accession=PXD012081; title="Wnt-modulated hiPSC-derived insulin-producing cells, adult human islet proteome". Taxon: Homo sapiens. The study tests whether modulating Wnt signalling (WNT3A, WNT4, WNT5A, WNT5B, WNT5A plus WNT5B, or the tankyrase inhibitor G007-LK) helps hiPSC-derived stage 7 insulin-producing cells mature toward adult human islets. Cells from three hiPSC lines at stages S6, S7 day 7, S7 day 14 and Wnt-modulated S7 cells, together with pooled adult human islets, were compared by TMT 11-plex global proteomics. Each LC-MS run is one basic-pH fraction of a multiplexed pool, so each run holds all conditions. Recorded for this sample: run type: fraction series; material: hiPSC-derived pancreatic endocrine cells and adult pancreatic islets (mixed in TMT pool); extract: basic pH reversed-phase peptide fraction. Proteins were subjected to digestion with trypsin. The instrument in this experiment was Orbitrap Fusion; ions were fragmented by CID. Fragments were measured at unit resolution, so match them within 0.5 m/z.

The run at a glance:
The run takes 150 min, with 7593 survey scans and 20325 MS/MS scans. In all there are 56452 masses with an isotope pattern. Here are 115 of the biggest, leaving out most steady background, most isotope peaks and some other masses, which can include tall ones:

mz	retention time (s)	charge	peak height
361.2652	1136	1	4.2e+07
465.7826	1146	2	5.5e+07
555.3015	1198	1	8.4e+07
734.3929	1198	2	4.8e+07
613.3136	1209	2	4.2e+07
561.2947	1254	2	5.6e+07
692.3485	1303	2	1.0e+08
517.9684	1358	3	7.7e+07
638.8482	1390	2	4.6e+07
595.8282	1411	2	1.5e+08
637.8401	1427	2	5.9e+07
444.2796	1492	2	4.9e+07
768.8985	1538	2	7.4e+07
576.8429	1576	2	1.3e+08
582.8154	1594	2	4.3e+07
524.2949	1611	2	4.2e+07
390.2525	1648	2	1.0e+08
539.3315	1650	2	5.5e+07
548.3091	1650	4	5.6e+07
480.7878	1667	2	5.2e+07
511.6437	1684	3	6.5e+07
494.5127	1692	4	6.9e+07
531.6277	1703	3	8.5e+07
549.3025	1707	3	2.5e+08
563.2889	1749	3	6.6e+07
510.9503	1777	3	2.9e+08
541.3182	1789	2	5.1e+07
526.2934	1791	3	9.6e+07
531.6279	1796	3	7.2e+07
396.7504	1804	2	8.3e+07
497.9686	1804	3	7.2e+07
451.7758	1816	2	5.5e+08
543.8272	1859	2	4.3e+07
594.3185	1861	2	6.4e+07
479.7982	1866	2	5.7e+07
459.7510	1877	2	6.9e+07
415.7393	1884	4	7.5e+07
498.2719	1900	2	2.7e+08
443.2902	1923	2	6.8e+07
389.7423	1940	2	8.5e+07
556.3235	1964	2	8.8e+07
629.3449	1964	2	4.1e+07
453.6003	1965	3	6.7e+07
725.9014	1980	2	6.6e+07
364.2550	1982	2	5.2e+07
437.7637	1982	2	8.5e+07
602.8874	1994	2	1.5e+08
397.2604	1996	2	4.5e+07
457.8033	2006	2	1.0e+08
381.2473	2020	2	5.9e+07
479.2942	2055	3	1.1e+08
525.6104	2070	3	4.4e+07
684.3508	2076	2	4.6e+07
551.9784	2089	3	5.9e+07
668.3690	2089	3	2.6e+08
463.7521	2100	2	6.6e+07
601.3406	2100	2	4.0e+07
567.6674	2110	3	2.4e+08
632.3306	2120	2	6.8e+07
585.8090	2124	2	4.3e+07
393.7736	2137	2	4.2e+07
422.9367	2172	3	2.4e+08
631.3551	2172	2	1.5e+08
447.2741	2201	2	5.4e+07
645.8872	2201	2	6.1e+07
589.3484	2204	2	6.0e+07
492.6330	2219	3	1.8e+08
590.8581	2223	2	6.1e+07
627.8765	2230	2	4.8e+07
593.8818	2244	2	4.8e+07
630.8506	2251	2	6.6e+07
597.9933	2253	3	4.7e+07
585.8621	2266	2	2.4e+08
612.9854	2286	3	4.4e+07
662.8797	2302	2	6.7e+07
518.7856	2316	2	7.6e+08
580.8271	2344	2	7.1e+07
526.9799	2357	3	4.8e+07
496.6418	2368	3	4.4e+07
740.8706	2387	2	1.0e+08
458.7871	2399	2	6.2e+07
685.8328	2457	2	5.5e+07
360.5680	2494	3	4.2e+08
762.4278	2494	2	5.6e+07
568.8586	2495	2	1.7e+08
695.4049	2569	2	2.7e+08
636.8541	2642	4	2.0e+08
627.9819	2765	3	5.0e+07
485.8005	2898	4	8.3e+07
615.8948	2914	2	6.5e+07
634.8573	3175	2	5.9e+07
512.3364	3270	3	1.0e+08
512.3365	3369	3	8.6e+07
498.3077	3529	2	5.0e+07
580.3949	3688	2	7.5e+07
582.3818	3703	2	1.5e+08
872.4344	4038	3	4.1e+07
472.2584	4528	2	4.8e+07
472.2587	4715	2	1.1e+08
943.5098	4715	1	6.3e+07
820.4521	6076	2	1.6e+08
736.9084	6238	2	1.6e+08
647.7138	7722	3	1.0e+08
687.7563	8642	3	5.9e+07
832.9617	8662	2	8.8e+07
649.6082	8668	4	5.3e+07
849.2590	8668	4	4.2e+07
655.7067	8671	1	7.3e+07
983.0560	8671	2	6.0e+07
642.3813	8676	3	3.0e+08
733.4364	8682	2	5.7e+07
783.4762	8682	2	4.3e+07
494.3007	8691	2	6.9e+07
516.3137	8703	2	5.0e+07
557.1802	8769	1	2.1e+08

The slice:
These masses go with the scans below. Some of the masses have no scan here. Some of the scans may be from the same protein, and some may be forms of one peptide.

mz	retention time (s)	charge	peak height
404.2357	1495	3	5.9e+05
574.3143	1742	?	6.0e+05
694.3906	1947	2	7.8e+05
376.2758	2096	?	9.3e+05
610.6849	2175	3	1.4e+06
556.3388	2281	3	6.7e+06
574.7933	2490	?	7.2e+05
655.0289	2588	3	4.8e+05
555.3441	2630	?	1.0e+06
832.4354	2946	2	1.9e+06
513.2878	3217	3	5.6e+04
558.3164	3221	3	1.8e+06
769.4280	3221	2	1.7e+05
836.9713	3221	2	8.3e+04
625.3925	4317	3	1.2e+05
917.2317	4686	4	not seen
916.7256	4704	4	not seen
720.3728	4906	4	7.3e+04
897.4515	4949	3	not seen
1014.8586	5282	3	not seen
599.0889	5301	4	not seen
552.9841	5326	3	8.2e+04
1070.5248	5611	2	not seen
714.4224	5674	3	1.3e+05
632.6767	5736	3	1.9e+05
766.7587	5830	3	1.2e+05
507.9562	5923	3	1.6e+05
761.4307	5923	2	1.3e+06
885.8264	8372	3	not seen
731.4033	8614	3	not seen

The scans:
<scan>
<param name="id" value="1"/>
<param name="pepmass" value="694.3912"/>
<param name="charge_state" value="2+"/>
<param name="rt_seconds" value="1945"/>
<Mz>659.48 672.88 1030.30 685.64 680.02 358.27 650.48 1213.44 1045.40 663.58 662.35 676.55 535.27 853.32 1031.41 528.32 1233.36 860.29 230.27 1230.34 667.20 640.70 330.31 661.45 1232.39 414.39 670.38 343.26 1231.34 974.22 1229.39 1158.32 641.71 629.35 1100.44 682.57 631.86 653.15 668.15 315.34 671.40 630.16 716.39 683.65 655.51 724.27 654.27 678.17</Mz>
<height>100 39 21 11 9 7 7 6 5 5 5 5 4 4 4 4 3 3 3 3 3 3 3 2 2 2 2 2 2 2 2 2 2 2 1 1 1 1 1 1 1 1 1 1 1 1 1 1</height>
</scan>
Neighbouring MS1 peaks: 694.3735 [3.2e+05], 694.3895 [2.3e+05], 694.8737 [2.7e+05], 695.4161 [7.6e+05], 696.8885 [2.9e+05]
Ranked matches:
#1 (+229.16)-QPSSSPSSIIR, firm, 98%
Explained peaks: 330.31 is a1 | 358.27 is b1 | 685.64 is precursor-H2O++ | 1030.30 is y10 | 1031.41 is y10 isotope | 1213.44 is b10

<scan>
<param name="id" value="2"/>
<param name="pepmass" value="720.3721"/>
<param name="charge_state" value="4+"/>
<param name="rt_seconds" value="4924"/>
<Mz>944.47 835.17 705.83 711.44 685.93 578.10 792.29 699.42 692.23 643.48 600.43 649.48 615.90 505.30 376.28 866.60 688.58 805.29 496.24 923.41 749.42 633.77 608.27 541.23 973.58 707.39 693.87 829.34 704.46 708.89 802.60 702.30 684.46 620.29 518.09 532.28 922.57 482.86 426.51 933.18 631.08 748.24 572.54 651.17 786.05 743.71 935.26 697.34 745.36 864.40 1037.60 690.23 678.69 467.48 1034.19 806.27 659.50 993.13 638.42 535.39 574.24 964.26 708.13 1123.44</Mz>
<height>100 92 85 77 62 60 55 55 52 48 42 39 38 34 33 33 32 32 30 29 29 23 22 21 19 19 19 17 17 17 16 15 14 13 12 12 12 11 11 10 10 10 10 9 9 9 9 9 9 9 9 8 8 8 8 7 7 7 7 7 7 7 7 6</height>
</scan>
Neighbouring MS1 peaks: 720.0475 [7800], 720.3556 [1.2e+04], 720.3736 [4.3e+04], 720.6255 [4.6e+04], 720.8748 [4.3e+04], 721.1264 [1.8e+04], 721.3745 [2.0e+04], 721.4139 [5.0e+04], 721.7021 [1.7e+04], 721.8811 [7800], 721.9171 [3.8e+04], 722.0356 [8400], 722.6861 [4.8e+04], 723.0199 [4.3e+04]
Ranked matches:
#1 (+229.16)-SHPPLHEYADLNQLTQGDQEK(+229.16), firm, 99%
Explained peaks: 376.28 is y1 | 467.48 is y6++ | 505.30 is y2 | 535.39 is b12+++ | 574.24 is y8++ | 578.10 is b13+++ | 615.90 is b14+++ | 638.42 is y9++ | 649.48 is b15+++ | 692.23 is b16+++ | 745.36 is b11++ | 748.24 is y4 | 792.29 is b19+++ | 802.60 is b12++ | 805.29 is y5 | 806.27 is y5 isotope | 835.17 is b20+++ | 866.60 is b13++ | 923.41 is b14++ | 973.58 is b15++ | 1037.60 is b16++ | 1123.44 is b18++

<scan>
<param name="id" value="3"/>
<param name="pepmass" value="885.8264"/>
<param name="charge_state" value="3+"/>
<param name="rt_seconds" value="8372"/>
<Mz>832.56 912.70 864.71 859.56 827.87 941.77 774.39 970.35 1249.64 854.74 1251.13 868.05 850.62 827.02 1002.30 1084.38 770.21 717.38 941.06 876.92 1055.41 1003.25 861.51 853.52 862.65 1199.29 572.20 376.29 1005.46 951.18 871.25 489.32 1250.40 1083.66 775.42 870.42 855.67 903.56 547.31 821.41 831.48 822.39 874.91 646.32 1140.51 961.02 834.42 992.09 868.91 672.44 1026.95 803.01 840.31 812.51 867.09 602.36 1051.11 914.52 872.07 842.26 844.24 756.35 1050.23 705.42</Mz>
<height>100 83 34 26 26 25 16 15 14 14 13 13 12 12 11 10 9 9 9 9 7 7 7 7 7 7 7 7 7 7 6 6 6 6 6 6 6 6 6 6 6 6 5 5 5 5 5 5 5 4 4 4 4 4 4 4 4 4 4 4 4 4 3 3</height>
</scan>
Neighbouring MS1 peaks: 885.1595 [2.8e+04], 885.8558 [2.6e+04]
Ranked matches:
#1 (+229.16)-STEVAN(+0.98)GYK(+229.16)EDIDTALLK(+229.16), good, 90%
Explained peaks: 376.29 is y1 | 489.32 is y2 | 547.31 is b3 | 602.36 is y3 | 646.32 is b4 | 705.42 is b9++ | 717.38 is b5 | 770.21 is b10++ | 774.39 is y5 | 775.42 is y5 isotope | 827.87 is b11++ | 832.56 is b6 | 912.70 is y12++ | 941.77 is b13++ | 970.35 is y13++ | 992.09 is b14++ | 1002.30 is y7 | 1003.25 is y7 isotope | 1005.46 is y14++ | 1084.38 is b16++ | 1140.51 is b17++

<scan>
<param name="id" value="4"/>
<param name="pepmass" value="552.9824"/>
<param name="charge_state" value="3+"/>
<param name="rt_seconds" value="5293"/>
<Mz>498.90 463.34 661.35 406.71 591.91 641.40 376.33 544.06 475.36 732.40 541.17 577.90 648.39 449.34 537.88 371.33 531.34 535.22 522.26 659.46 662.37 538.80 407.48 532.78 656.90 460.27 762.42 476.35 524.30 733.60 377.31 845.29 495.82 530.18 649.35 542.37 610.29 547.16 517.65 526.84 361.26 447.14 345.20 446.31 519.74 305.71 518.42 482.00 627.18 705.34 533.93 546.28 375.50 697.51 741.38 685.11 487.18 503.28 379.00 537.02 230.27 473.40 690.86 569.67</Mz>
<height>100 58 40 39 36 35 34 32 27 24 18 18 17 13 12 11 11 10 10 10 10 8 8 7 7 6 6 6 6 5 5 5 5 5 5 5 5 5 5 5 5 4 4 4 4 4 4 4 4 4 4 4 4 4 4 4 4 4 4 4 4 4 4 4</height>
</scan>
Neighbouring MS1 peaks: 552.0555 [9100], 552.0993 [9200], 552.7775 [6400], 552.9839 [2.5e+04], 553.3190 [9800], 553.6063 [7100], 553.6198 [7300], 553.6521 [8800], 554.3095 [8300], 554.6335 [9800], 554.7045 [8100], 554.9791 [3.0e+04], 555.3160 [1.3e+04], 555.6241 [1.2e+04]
Ranked matches:
#1 (+229.16)-DQHMAIAWVK(+229.16), firm, 99%
Explained peaks: 345.20 is b1 | 371.33 is b4++ | 376.33 is y1 | 377.31 is y1 isotope | 406.71 is b5++ | 463.34 is b6++ | 475.36 is y2 | 476.35 is y2 isotope | 498.90 is b7++ | 524.30 is y7++ | 591.91 is b8++ | 610.29 is b3 | 641.40 is b9++ | 656.90 is y9++ | 661.35 is y3 | 662.37 is y3 isotope | 732.40 is y4 | 741.38 is b4

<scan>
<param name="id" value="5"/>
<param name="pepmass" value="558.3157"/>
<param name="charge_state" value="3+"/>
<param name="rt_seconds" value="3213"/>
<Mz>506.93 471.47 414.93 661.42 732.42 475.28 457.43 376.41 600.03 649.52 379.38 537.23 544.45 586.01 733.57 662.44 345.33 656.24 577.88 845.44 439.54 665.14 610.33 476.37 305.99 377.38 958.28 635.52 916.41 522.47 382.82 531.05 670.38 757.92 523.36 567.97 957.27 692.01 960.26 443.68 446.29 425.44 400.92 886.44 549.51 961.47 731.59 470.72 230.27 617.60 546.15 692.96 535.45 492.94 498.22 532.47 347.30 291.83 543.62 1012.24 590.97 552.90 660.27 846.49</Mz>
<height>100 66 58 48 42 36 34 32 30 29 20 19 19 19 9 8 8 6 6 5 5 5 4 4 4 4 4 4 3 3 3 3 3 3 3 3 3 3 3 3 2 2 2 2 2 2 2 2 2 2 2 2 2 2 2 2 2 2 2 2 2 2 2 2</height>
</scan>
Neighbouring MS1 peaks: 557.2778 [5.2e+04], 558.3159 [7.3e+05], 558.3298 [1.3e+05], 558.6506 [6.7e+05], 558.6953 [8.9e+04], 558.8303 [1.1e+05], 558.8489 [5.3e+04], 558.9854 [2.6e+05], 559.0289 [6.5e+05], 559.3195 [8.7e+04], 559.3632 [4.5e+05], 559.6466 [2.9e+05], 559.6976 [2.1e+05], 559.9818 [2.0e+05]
Compared with scan 4, this peptide measures about 16.00 Da heavier. The peaks in common include scan 4's b1, b3, y1, y2, y3 and y4. Moved by the same mass, divided by the ion's charge: scan 4's b4++ to 379.38, b5++ to 414.93, b6++ to 471.47, b7++ to 506.93, b8++ to 600.03.
Ranked matches:
#1 (+229.16)-DQHM(+15.99)AIAWVK(+229.16), firm, 99%
Explained peaks: 345.33 is b1 | 376.41 is y1 | 377.38 is y1 isotope | 379.38 is b4++ | 414.93 is b5++ | 457.43 is y2-H2O | 471.47 is b6++ | 475.28 is y2 | 476.37 is y2 isotope | 506.93 is b7++ | 600.03 is b8++ | 610.33 is b3 | 649.52 is b9++ | 661.42 is y3 | 662.44 is y3 isotope | 665.14 is y9++ | 732.42 is y4 | 733.57 is y4 isotope | 845.44 is y5 | 846.49 is y5 isotope

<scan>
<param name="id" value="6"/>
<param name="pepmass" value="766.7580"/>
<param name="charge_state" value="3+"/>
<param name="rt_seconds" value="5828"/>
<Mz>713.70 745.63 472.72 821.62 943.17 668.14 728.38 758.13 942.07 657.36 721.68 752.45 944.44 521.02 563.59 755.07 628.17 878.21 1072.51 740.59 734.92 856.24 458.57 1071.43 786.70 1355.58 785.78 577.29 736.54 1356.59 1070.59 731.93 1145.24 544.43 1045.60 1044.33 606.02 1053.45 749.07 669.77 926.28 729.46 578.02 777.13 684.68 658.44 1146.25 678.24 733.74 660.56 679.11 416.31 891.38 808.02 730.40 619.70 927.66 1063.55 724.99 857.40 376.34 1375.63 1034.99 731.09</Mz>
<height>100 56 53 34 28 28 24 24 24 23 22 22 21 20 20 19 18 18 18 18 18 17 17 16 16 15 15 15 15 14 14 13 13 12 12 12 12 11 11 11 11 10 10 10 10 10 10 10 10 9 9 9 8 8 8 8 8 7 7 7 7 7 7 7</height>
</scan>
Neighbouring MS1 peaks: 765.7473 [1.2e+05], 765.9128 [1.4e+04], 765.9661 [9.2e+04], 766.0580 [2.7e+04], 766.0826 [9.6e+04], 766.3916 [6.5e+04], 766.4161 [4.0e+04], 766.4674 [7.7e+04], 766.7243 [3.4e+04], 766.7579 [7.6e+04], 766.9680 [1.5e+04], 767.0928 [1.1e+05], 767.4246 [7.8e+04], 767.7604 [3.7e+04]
Ranked matches:
#1 (+229.16)-GERELEPITTSQALQIAGR, firm, 99%
Explained peaks: 472.72 is y9++ or b6++ | 577.29 is b8++ | 628.17 is b9++ or y17+++ | 657.36 is y6 | 658.44 is y6 isotope | 678.24 is y13++ or b10++ | 721.68 is b11++ | 728.38 is y7 | 729.46 is y7 isotope | 785.78 is b12++ | 821.62 is b13++ | 856.24 is y8 | 857.40 is y8 isotope | 878.21 is b14++ | 926.28 is b6-NH3 or y9-NH3 | 942.07 is y17++ or b15++ | 943.17 is y9 or b6 | 1044.33 is y10 | 1053.45 is b18-H2O++ | 1145.24 is y11 | 1146.25 is y11 isotope | 1355.58 is y13 or b10

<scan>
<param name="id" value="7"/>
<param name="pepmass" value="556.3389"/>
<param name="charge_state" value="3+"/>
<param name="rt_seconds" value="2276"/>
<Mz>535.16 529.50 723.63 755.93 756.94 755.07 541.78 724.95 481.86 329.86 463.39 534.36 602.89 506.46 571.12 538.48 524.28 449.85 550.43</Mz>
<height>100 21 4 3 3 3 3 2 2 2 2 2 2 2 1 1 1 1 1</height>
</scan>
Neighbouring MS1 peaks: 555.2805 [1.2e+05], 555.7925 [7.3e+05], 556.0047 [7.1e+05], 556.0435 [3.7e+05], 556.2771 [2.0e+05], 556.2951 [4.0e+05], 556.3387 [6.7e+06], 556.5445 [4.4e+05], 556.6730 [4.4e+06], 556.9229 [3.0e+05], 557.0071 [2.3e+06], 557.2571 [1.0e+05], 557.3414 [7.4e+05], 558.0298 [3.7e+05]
Ranked matches:
#1 (+229.16)-K(+229.16)VM(+15.99)ELESK(+229.16), good, 90%
Explained peaks: 529.50 is b5-H2O++

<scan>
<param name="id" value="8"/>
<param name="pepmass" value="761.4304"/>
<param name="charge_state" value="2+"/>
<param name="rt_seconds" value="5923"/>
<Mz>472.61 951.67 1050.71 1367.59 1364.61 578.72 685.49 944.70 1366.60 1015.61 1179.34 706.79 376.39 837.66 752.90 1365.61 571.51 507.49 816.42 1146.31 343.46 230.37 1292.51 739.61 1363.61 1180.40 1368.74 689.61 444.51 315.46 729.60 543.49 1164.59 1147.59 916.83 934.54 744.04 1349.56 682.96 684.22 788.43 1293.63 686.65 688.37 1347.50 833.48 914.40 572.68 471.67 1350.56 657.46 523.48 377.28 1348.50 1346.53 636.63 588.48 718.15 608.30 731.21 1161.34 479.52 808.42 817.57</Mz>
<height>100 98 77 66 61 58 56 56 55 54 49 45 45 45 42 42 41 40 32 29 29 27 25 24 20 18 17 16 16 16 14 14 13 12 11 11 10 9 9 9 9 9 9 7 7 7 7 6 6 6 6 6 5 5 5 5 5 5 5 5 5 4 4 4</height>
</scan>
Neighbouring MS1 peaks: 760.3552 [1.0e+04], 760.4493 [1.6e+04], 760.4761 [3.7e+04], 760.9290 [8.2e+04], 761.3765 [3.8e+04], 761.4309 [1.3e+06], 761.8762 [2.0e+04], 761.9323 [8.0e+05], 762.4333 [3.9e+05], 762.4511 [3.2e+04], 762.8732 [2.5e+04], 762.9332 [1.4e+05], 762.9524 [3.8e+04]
Ranked matches:
#1 (+229.16)-LEVNMQAMK(+229.16), firm, 99%
Explained peaks: 315.46 is a1 | 343.46 is b1 | 376.39 is y1 | 377.28 is y1 isotope | 444.51 is a2 | 472.61 is b2 | 507.49 is y2 | 543.49 is a3 | 571.51 is b3 | 572.68 is b3 isotope | 578.72 is y3 | 657.46 is a4 | 685.49 is b4 | 686.65 is b4 isotope | 689.61 is y4-NH3 | 706.79 is y4 | 752.90 is precursor-H2O++ | 816.42 is b5 | 817.57 is b5 isotope | 837.66 is y5 | 934.54 is y6-NH3 | 944.70 is b6 | 951.67 is y6 | 1015.61 is b7 | 1050.71 is y7

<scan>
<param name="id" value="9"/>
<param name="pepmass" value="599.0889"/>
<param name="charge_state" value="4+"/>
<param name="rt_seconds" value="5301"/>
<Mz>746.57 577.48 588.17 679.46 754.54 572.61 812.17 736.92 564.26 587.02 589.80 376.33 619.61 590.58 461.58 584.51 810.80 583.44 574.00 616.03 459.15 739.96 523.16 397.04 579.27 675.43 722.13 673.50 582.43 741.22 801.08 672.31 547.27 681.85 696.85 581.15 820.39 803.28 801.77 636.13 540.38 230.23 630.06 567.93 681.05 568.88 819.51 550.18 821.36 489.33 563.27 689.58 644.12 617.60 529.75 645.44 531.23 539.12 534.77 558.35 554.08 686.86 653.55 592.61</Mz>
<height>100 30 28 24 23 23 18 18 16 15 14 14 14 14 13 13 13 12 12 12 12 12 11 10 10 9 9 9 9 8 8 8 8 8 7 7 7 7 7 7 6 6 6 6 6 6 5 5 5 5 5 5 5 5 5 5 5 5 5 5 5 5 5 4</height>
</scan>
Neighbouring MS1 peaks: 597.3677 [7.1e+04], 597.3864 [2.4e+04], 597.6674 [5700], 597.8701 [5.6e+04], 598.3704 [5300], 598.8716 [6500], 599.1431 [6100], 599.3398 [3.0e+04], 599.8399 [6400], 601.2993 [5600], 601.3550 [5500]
Ranked matches:
#1 (+229.16)-QTK(+229.16)VEGELEEMERK(+229.16), firm, 99%
Explained peaks: 376.33 is y1 | 459.15 is b2 | 523.16 is b5++ | 582.43 is y7++ | 616.03 is b7++ | 675.43 is y9++ | 736.92 is b9++ | 739.96 is y10++

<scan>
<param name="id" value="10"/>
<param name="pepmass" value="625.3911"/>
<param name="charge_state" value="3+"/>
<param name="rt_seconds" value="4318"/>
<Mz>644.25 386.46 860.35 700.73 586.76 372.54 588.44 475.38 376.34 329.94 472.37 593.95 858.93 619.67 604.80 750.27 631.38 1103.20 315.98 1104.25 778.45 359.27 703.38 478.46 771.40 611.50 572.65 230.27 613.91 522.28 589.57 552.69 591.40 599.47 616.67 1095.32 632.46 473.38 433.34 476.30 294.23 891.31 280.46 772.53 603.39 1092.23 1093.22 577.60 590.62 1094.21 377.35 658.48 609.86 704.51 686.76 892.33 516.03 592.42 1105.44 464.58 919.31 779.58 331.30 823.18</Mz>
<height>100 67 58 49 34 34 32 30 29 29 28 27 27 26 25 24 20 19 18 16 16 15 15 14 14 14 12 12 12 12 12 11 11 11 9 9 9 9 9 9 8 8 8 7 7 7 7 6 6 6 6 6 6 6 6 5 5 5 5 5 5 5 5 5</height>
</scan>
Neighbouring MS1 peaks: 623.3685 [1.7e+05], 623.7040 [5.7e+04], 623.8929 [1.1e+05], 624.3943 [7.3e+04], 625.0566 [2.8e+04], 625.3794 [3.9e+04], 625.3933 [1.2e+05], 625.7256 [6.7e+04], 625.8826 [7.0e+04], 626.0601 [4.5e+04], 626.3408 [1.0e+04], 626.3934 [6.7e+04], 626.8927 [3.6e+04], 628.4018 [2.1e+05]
Ranked matches:
#1 (+229.16)-K(+229.16)ALPSSEDLVK(+229.16), firm, 99%
Explained peaks: 294.23 is b1++ | 329.94 is b2++ | 359.27 is y1-NH3 | 376.34 is y1 | 377.35 is y1 isotope | 386.46 is b3++ | 475.38 is y2 | 476.30 is y2 isotope | 478.46 is b5++ | 522.28 is b6++ | 552.69 is y8++ | 586.76 is b7++ | 588.44 is y3 | 589.57 is y3 isotope | 619.67 is precursor-H2O+++ | 644.25 is y10++ or b8++ | 658.48 is b2 | 700.73 is b9++ | 703.38 is y4 | 704.51 is y4 isotope | 750.27 is b10++ | 771.40 is b3 | 772.53 is b3 isotope | 919.31 is y6

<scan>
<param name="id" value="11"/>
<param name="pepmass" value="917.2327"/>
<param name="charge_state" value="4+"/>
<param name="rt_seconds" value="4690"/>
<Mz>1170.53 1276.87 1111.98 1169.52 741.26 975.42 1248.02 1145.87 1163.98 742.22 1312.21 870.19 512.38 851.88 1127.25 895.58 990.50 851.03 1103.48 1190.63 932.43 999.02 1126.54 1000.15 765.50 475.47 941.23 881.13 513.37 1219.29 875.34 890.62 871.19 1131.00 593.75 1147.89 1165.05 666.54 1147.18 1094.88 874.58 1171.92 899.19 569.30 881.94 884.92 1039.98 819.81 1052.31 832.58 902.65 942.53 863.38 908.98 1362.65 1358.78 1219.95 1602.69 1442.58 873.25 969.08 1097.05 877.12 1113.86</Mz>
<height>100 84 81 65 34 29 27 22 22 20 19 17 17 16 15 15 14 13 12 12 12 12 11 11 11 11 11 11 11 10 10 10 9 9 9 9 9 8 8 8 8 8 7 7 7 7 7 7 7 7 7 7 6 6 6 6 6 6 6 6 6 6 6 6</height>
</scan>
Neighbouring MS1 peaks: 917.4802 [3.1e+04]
Ranked matches:
#1 (+229.16)-GPGAGGDEATAGGGSAPQPPRLEYYESEK(+229.16)K(+229.16) with an M+2 precursor, good, 85%
#2 (+229.16)-GPGAGGDEATAGGGSAPQ(+0.98)PPRLEYYESEK(+229.16)K(+229.16) with an M+1 precursor, speculative, 10%
Deamidation and a 13C precursor both add about 1 Da.
Explained peaks for the leading candidate: 475.47 is y4++ | 512.38 is b4 | 569.30 is b5 | 741.26 is b7 | 742.22 is b7 isotope | 870.19 is b8 | 871.19 is b8 isotope | 932.43 is y22+++ or y4-NH3 | 941.23 is b9 | 975.42 is y23+++ | 999.02 is y12++ | 1097.05 is b29+++ | 1111.98 is y14++ | 1126.54 is y29+++ | 1131.00 is b23++ | 1147.18 is y15++ | 1170.53 is b12 | 1190.63 is y16++ | 1219.29 is y17++ | 1248.02 is y18++ | 1362.65 is y21++ | 1442.58 is b16

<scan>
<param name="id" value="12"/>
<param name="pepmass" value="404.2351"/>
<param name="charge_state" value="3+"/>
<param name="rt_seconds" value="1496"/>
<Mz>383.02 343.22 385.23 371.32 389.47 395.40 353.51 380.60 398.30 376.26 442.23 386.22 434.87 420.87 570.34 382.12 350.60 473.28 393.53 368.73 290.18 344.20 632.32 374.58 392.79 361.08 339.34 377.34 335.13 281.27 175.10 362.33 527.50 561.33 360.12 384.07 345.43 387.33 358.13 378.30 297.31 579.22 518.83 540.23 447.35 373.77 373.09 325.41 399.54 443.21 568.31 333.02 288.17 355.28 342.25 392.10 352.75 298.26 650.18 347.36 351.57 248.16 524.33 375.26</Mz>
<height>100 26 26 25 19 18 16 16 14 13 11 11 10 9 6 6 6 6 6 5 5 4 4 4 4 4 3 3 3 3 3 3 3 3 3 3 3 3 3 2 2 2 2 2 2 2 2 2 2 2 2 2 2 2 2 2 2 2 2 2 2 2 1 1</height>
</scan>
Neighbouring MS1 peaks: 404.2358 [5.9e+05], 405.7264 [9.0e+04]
Ranked matches:
#1 (+229.16)-AIM(+15.99)AHVPAR, firm, 98%
Explained peaks: 175.10 is y1 | 343.22 is y3 | 376.26 is b5-H2O++ | 385.23 is b5++ | 398.30 is precursor-H2O+++ | 434.87 is b6++ | 442.23 is y4 | 443.21 is y4 isotope | 561.33 is b3 | 579.22 is y5 | 632.32 is b4

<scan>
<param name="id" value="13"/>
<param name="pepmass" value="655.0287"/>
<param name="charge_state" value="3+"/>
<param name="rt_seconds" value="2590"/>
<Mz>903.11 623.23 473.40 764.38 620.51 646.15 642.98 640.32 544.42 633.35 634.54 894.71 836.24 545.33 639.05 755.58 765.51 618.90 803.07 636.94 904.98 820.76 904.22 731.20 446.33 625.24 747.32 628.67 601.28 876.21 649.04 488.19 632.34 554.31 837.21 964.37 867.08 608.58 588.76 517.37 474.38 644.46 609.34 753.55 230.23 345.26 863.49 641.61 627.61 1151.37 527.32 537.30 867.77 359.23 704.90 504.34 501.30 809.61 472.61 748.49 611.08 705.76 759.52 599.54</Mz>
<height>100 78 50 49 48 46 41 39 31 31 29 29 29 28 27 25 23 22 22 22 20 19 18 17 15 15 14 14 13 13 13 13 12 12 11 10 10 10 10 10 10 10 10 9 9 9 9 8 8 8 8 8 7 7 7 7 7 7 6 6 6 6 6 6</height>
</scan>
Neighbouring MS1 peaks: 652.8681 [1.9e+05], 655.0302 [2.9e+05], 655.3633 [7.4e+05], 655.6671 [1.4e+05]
Ranked matches:
#1 (+229.16)-EVC(+57.02)EEAGVK(+229.16)GTLGR, good, 90%
Explained peaks: 345.26 is y3 | 359.23 is b1 | 446.33 is y4 | 544.42 is y9++ | 649.04 is precursor-H2O+++ | 731.20 is b9++ | 747.32 is b4 | 748.49 is b4 isotope | 753.55 is y12++ | 759.52 is b10++ | 803.07 is y13++ | 876.21 is b5

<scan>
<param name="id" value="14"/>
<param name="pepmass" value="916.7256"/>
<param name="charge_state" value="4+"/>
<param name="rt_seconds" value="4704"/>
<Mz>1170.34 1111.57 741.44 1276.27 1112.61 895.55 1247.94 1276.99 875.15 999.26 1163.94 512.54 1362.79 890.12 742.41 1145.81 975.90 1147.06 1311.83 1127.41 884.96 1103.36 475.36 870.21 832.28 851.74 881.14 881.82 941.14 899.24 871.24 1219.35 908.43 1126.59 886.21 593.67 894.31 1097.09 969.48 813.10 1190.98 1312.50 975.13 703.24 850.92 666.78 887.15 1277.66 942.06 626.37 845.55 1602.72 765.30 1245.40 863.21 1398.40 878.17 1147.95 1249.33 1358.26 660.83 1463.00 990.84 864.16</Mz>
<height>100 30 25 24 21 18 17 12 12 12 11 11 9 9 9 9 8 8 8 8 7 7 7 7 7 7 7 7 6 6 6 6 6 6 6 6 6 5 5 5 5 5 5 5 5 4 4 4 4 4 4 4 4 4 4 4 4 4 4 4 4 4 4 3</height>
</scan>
Ranked matches:
#1 (+229.16)-GPGAGGDEATAGGGSAPQPPRLEYYESEK(+229.16)K(+229.16), firm, 99%
Explained peaks: 475.36 is y4++ | 626.37 is b6 | 741.44 is b7 | 742.41 is b7 isotope | 870.21 is b8 | 875.15 is y20+++ | 999.26 is y12++ | 1111.57 is y14++ | 1170.34 is b12 | 1219.35 is y17++ | 1247.94 is y18++ | 1276.27 is y19++ | 1311.83 is y20++ | 1358.26 is b26++

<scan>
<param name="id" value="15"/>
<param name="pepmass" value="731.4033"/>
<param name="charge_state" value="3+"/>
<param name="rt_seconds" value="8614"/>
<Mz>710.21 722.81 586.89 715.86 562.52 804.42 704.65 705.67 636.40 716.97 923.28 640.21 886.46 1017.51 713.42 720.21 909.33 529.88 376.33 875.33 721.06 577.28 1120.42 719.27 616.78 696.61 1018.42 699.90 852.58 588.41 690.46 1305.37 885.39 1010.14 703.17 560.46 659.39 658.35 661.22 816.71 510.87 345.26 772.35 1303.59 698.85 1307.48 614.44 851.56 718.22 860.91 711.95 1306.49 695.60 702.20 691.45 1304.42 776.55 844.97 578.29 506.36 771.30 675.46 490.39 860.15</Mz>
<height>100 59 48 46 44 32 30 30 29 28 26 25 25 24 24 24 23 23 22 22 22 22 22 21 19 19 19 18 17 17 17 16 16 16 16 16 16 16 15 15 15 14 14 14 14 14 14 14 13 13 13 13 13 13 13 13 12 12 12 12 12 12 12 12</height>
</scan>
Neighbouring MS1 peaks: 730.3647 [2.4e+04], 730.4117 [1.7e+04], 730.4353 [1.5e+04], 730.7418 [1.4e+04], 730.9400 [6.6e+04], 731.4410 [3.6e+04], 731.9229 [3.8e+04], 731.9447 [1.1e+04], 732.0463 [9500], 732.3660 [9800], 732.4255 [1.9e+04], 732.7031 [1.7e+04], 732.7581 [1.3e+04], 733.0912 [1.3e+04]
Ranked matches: none found

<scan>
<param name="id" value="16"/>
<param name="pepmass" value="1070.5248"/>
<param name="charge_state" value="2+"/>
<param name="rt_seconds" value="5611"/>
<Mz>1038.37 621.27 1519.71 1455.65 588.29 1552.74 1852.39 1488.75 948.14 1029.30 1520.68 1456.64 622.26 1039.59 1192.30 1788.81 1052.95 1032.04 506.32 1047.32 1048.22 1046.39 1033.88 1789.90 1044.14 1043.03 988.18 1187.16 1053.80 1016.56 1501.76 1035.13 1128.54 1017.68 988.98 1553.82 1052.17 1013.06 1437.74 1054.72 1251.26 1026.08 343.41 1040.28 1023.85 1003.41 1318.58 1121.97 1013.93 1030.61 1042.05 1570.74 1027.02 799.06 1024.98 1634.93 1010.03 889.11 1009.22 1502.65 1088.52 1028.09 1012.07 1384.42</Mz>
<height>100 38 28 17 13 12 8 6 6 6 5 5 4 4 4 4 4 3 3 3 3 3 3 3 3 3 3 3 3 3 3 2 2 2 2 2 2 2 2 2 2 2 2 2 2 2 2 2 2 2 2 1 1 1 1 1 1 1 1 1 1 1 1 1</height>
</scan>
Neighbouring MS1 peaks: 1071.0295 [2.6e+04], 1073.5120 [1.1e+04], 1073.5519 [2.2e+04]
Ranked matches:
#1 (+229.16)-LYDPTEGM(+15.99)VSVDGQDIR, firm, 99%
Explained peaks: 506.32 is b2 | 588.29 is y5 | 621.27 is b3 | 622.26 is b3 isotope | 1501.76 is y14-H2O | 1519.71 is y14 | 1520.68 is y14 isotope | 1552.74 is b12 | 1553.82 is b12 isotope

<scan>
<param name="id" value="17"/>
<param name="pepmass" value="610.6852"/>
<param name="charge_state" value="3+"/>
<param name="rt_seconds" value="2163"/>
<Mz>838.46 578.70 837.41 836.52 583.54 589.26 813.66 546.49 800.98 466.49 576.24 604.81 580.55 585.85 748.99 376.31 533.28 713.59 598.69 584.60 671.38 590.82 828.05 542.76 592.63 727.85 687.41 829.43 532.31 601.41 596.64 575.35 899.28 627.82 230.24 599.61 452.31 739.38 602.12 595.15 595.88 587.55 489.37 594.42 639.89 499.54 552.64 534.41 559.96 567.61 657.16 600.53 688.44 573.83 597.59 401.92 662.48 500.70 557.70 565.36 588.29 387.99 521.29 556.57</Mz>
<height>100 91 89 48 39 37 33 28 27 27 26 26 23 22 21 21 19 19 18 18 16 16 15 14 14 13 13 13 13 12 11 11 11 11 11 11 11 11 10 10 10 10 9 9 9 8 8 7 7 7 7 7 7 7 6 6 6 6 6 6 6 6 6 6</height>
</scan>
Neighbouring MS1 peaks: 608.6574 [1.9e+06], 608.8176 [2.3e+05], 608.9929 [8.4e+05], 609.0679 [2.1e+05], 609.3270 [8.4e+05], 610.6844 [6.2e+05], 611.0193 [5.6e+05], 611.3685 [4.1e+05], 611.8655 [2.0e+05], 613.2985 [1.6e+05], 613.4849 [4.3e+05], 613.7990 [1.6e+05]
Ranked matches:
#1 (+229.16)-SK(+229.16)QEC(+57.02)YSLK(+229.16), firm, 99%
Explained peaks: 376.31 is y1 | 401.92 is b3++ | 466.49 is b4++ | 489.37 is y2 | 546.49 is b5++ | 576.24 is y3 | 578.70 is y7++ | 604.81 is precursor-H2O+++ | 627.82 is b6++ | 662.48 is b7-H2O++ | 671.38 is b7++ | 727.85 is b8++ | 739.38 is y4

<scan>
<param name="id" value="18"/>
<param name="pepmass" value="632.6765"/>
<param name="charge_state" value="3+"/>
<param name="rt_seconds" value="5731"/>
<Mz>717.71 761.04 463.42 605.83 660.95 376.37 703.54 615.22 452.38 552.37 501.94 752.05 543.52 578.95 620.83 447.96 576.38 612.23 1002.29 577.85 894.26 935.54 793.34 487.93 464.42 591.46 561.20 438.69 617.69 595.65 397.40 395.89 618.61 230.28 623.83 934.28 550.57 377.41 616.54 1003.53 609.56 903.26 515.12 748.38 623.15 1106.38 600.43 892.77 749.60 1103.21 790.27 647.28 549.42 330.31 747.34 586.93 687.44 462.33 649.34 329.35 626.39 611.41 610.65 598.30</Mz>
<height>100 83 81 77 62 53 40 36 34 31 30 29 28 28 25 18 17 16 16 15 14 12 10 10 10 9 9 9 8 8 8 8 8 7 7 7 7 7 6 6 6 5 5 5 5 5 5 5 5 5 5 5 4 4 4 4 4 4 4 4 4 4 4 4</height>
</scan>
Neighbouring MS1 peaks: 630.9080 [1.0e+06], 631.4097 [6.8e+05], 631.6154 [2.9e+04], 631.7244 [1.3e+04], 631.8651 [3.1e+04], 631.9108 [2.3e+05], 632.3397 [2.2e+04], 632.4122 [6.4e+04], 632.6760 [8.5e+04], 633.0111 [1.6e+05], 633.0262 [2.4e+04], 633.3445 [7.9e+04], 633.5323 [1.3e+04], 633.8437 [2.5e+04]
Ranked matches:
#1 (+229.16)-HFM(+15.99)ELVTC(+57.02)GLSK(+229.16), firm, 99%
Explained peaks: 376.37 is y1 | 377.41 is y1 isotope | 438.69 is y6-H2O++ | 447.96 is y6++ | 452.38 is b5++ | 463.42 is y2 | 464.42 is y2 isotope | 501.94 is b6++ | 543.52 is b7-H2O++ | 552.37 is b7++ | 576.38 is y3 | 660.95 is b9++ | 717.71 is b10++ | 752.05 is b11-H2O++ | 761.04 is b11++ | 790.27 is b4 | 793.34 is y5 | 894.26 is y6 | 903.26 is b5 | 1002.29 is b6

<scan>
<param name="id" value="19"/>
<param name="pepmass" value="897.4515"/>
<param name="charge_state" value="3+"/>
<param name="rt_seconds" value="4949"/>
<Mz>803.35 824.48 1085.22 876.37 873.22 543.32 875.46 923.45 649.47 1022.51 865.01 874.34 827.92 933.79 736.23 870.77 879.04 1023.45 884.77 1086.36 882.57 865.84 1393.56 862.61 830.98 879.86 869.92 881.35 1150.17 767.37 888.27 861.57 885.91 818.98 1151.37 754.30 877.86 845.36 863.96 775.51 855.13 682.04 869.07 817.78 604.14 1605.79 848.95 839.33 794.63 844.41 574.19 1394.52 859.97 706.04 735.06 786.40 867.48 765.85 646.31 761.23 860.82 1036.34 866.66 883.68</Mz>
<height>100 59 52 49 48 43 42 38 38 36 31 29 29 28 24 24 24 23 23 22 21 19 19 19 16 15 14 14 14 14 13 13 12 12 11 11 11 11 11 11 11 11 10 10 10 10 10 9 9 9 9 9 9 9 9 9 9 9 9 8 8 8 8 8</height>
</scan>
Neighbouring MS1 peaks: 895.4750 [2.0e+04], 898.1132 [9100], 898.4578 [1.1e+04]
Ranked matches:
#1 (+229.16)-YLTEHPDPN(+0.98)NENIVGYNNK(+229.16), fair, 75%
#2 (+229.16)-YLTEHPDPNNEN(+0.98)IVGYNNK(+229.16), speculative, 10%
#3 (+229.16)-YLTEHPDPNN(+0.98)ENIVGYNNK(+229.16), speculative, 10%
Positional isomers that this scan does not fully resolve.
Explained peaks for the leading candidate: 543.32 is b7++ | 604.14 is y3 | 649.47 is b9++ | 706.04 is b10++ | 736.23 is b4 | 767.37 is y4 | 803.35 is y12++ | 824.48 is y5 | 827.92 is b12++ | 845.36 is a5 | 873.22 is b5 | 874.34 is b5 isotope | 875.46 is b13-H2O++ | 884.77 is b13++ | 923.45 is y6 | 933.79 is b14++ | 1036.34 is y7 | 1085.22 is b7 | 1086.36 is b7 isotope | 1393.56 is y10 | 1394.52 is y10 isotope | 1605.79 is y12

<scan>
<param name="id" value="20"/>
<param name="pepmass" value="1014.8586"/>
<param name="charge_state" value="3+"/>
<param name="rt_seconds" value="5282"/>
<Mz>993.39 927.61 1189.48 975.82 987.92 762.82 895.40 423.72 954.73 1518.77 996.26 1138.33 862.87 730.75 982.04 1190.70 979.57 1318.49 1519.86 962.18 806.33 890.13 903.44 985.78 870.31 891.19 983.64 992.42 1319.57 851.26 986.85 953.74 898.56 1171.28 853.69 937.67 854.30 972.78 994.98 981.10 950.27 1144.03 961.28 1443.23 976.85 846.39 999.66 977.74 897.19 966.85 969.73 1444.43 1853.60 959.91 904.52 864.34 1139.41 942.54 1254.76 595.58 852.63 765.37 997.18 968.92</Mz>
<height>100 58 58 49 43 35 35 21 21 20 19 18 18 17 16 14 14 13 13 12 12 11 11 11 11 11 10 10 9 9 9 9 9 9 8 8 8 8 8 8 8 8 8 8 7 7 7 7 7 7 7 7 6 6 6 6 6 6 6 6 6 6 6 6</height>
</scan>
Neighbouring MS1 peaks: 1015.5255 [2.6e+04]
Ranked matches:
#1 (+229.16)-SGK(+229.16)DGVMEM(+15.99)N(+0.98)SIEPAK(+229.16)ETTTNV, tentative, 45%
#2 (+229.16)-SGK(+229.16)DGVM(+15.99)EMN(+0.98)SIEPAK(+229.16)ETTTNV, tentative, 40%
Positional isomers that this scan does not fully resolve.
Explained peaks for the leading candidate: 423.72 is b4++ | 762.82 is b10++ | 806.33 is b11++ | 846.39 is b4 | 862.87 is b12++ | 903.44 is b5 | 904.52 is b5 isotope | 927.61 is b13++ | 966.85 is b14-H2O++ | 975.82 is b14++ or b21+++ | 1189.48 is y9 | 1254.76 is b17++ | 1318.49 is y10 | 1319.57 is y10 isotope | 1518.77 is y12 | 1519.86 is y12 isotope | 1853.60 is b13

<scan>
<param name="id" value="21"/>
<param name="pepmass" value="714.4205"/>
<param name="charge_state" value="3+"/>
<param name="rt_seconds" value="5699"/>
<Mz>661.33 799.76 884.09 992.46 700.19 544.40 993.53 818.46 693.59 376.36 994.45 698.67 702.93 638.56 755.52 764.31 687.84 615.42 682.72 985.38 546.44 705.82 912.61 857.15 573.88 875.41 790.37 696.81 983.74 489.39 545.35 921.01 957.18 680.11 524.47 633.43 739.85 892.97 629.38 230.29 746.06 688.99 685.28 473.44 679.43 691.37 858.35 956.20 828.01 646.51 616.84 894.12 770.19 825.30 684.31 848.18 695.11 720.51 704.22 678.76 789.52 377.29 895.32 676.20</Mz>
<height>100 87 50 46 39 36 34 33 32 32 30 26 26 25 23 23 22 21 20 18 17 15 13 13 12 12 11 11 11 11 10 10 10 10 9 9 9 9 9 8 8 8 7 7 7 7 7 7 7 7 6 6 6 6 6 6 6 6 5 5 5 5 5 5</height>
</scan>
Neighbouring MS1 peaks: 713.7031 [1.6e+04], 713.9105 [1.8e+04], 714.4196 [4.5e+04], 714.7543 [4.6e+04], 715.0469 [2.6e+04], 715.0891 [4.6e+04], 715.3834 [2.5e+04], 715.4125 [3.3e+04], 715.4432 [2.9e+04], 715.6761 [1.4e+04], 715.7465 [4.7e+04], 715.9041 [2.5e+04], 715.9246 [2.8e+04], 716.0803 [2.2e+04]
Ranked matches:
#1 (+229.16)-AQDAPLSLLQTQGGRK(+229.16), firm, 99%
Explained peaks: 376.36 is y1 | 377.29 is y1 isotope | 544.40 is b3 | 545.35 is b3 isotope | 615.42 is b4 or y9++ | 629.38 is y4-NH3 | 646.51 is y4 | 764.31 is y12++ | 799.76 is y13++ | 848.18 is y14-H2O++ | 857.15 is y14++ | 875.41 is y6 | 912.61 is b7 | 921.01 is y15++

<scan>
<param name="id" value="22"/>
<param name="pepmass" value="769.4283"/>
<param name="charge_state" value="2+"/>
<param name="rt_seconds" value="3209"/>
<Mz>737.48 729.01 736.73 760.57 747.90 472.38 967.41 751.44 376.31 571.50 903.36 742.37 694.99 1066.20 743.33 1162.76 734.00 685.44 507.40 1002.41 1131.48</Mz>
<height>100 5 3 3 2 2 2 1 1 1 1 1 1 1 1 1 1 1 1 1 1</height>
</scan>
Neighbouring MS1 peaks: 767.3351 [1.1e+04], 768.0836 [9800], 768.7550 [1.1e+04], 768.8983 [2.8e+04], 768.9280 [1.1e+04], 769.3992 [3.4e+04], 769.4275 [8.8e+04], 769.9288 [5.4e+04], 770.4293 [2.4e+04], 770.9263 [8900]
Against scan 8, this peptide measures about 16.00 Da heavier. Shared peaks include scan 8's b2, b4, y1 and y2.
Ranked matches:
#1 (+229.16)-LEVNM(+15.99)QAMK(+229.16), good, 85%
#2 (+229.16)-LEVNMQAM(+15.99)K(+229.16), speculative, 5%
Positional isomers that this scan does not fully resolve.
Explained peaks for the leading candidate: 376.31 is y1 | 472.38 is b2 | 507.40 is y2 | 685.44 is b4 | 760.57 is precursor-H2O++

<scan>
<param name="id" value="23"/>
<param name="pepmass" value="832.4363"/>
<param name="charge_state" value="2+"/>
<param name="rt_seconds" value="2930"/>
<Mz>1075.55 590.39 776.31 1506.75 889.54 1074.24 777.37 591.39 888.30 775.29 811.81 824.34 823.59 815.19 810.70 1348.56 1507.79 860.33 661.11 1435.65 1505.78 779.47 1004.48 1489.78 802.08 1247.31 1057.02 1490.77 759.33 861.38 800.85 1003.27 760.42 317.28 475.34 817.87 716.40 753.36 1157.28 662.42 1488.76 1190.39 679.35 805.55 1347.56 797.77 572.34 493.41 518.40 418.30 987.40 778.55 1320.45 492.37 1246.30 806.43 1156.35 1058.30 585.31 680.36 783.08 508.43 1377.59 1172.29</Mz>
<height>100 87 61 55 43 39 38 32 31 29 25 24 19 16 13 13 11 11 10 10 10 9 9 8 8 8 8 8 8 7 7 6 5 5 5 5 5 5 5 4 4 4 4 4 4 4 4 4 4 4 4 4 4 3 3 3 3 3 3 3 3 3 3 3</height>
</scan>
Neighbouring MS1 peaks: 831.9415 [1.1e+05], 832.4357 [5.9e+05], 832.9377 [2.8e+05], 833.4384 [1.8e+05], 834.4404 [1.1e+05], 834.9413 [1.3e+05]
Ranked matches:
#1 (+229.16)-STGDANLPGNYGLR, firm, 99%
Explained peaks: 317.28 is b1 | 418.30 is b2 | 475.34 is b3 | 508.43 is y4 | 572.34 is b4-H2O | 590.39 is b4 | 591.39 is b4 isotope | 661.11 is b5 | 679.35 is y6 | 759.33 is y7-NH3 | 775.29 is b6 | 776.31 is y7 | 777.37 is y7 isotope | 823.59 is precursor-H2O++ | 824.34 is precursor-NH3++ | 860.33 is a7 | 888.30 is b7 | 889.54 is y8 | 1074.24 is y10 | 1156.35 is b10 | 1347.56 is y13 | 1348.56 is a12 | 1489.78 is b13 | 1490.77 is b13 isotope

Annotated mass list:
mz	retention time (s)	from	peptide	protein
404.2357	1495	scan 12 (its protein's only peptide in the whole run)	(+229.16)-AIM(+15.99)AHVPAR	ESPNL (rests on one peptide)
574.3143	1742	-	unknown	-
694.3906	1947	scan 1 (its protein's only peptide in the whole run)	(+229.16)-QPSSSPSSIIR	FAM117B (rests on one peptide)
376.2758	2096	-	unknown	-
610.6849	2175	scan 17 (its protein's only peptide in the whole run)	(+229.16)-SK(+229.16)QEC(+57.02)YSLK(+229.16)	FILIP1L (rests on one peptide)
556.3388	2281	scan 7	(+229.16)-K(+229.16)VM(+15.99)ELESK(+229.16)	PAFAH1B1
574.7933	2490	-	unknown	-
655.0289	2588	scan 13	(+229.16)-EVC(+57.02)EEAGVK(+229.16)GTLGR	NUDT3
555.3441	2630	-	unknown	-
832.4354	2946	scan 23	(+229.16)-STGDANLPGNYGLR	CEL
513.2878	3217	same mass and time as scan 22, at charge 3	(+229.16)-LEVNM(+15.99)QAMK(+229.16) (site uncertain)	MYH10
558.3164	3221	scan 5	(+229.16)-DQHM(+15.99)AIAWVK(+229.16)	CEL
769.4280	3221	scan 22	(+229.16)-LEVNM(+15.99)QAMK(+229.16) (site uncertain)	MYH10
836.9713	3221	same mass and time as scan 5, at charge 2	(+229.16)-DQHM(+15.99)AIAWVK(+229.16)	CEL
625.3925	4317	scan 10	(+229.16)-K(+229.16)ALPSSEDLVK(+229.16)	OPA1
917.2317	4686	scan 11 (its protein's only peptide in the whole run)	(+229.16)-GPGAGGDEATAGGGSAPQPPRLEYYESEK(+229.16)K(+229.16) with an M+2 precursor	IRS2 (rests on one peptide)
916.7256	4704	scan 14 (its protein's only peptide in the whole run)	(+229.16)-GPGAGGDEATAGGGSAPQPPRLEYYESEK(+229.16)K(+229.16)	IRS2 (rests on one peptide)
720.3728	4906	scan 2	(+229.16)-SHPPLHEYADLNQLTQGDQEK(+229.16)	TGFBRAP1
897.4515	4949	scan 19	(+229.16)-YLTEHPDPN(+0.98)NENIVGYNNK(+229.16) (site uncertain)	PRPF8
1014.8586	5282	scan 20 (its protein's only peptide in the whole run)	(+229.16)-SGK(+229.16)DGVMEM(+15.99)N(+0.98)SIEPAK(+229.16)ETTTNV (site uncertain)	SLC2A3 (rests on one peptide)
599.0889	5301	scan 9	(+229.16)-QTK(+229.16)VEGELEEMERK(+229.16)	MYH10
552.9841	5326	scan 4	(+229.16)-DQHMAIAWVK(+229.16)	CEL
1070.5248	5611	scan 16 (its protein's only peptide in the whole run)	(+229.16)-LYDPTEGM(+15.99)VSVDGQDIR	ABCB1 (rests on one peptide)
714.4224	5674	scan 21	(+229.16)-AQDAPLSLLQTQGGRK(+229.16)	NES
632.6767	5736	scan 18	(+229.16)-HFM(+15.99)ELVTC(+57.02)GLSK(+229.16)	MRPS31
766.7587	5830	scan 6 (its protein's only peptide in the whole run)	(+229.16)-GERELEPITTSQALQIAGR	SUPV3L1 (rests on one peptide)
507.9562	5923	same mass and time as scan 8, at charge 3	(+229.16)-LEVNMQAMK(+229.16)	MYH10
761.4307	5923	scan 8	(+229.16)-LEVNMQAMK(+229.16)	MYH10
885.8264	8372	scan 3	(+229.16)-STEVAN(+0.98)GYK(+229.16)EDIDTALLK(+229.16)	TGFBRAP1
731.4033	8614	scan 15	unknown	-

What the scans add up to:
- Scans 2 and 3: 2 peptides of Transforming growth factor-beta receptor-associated protein 1 (TGFBRAP1, Q8WUH2). These scans cover residues 400-420 and 437-454 of its 860 residues.
- Scans 4, 5 and 23: 2 peptides of Bile salt-activated lipase (CEL, P19835). These scans cover residues 172-195 of its 753 residues.
- Scans 8, 9 and 22: 2 peptides of Myosin-10 (MYH10, P35580). These scans cover residues 868-881 and 1565-1573 of its 1976 residues.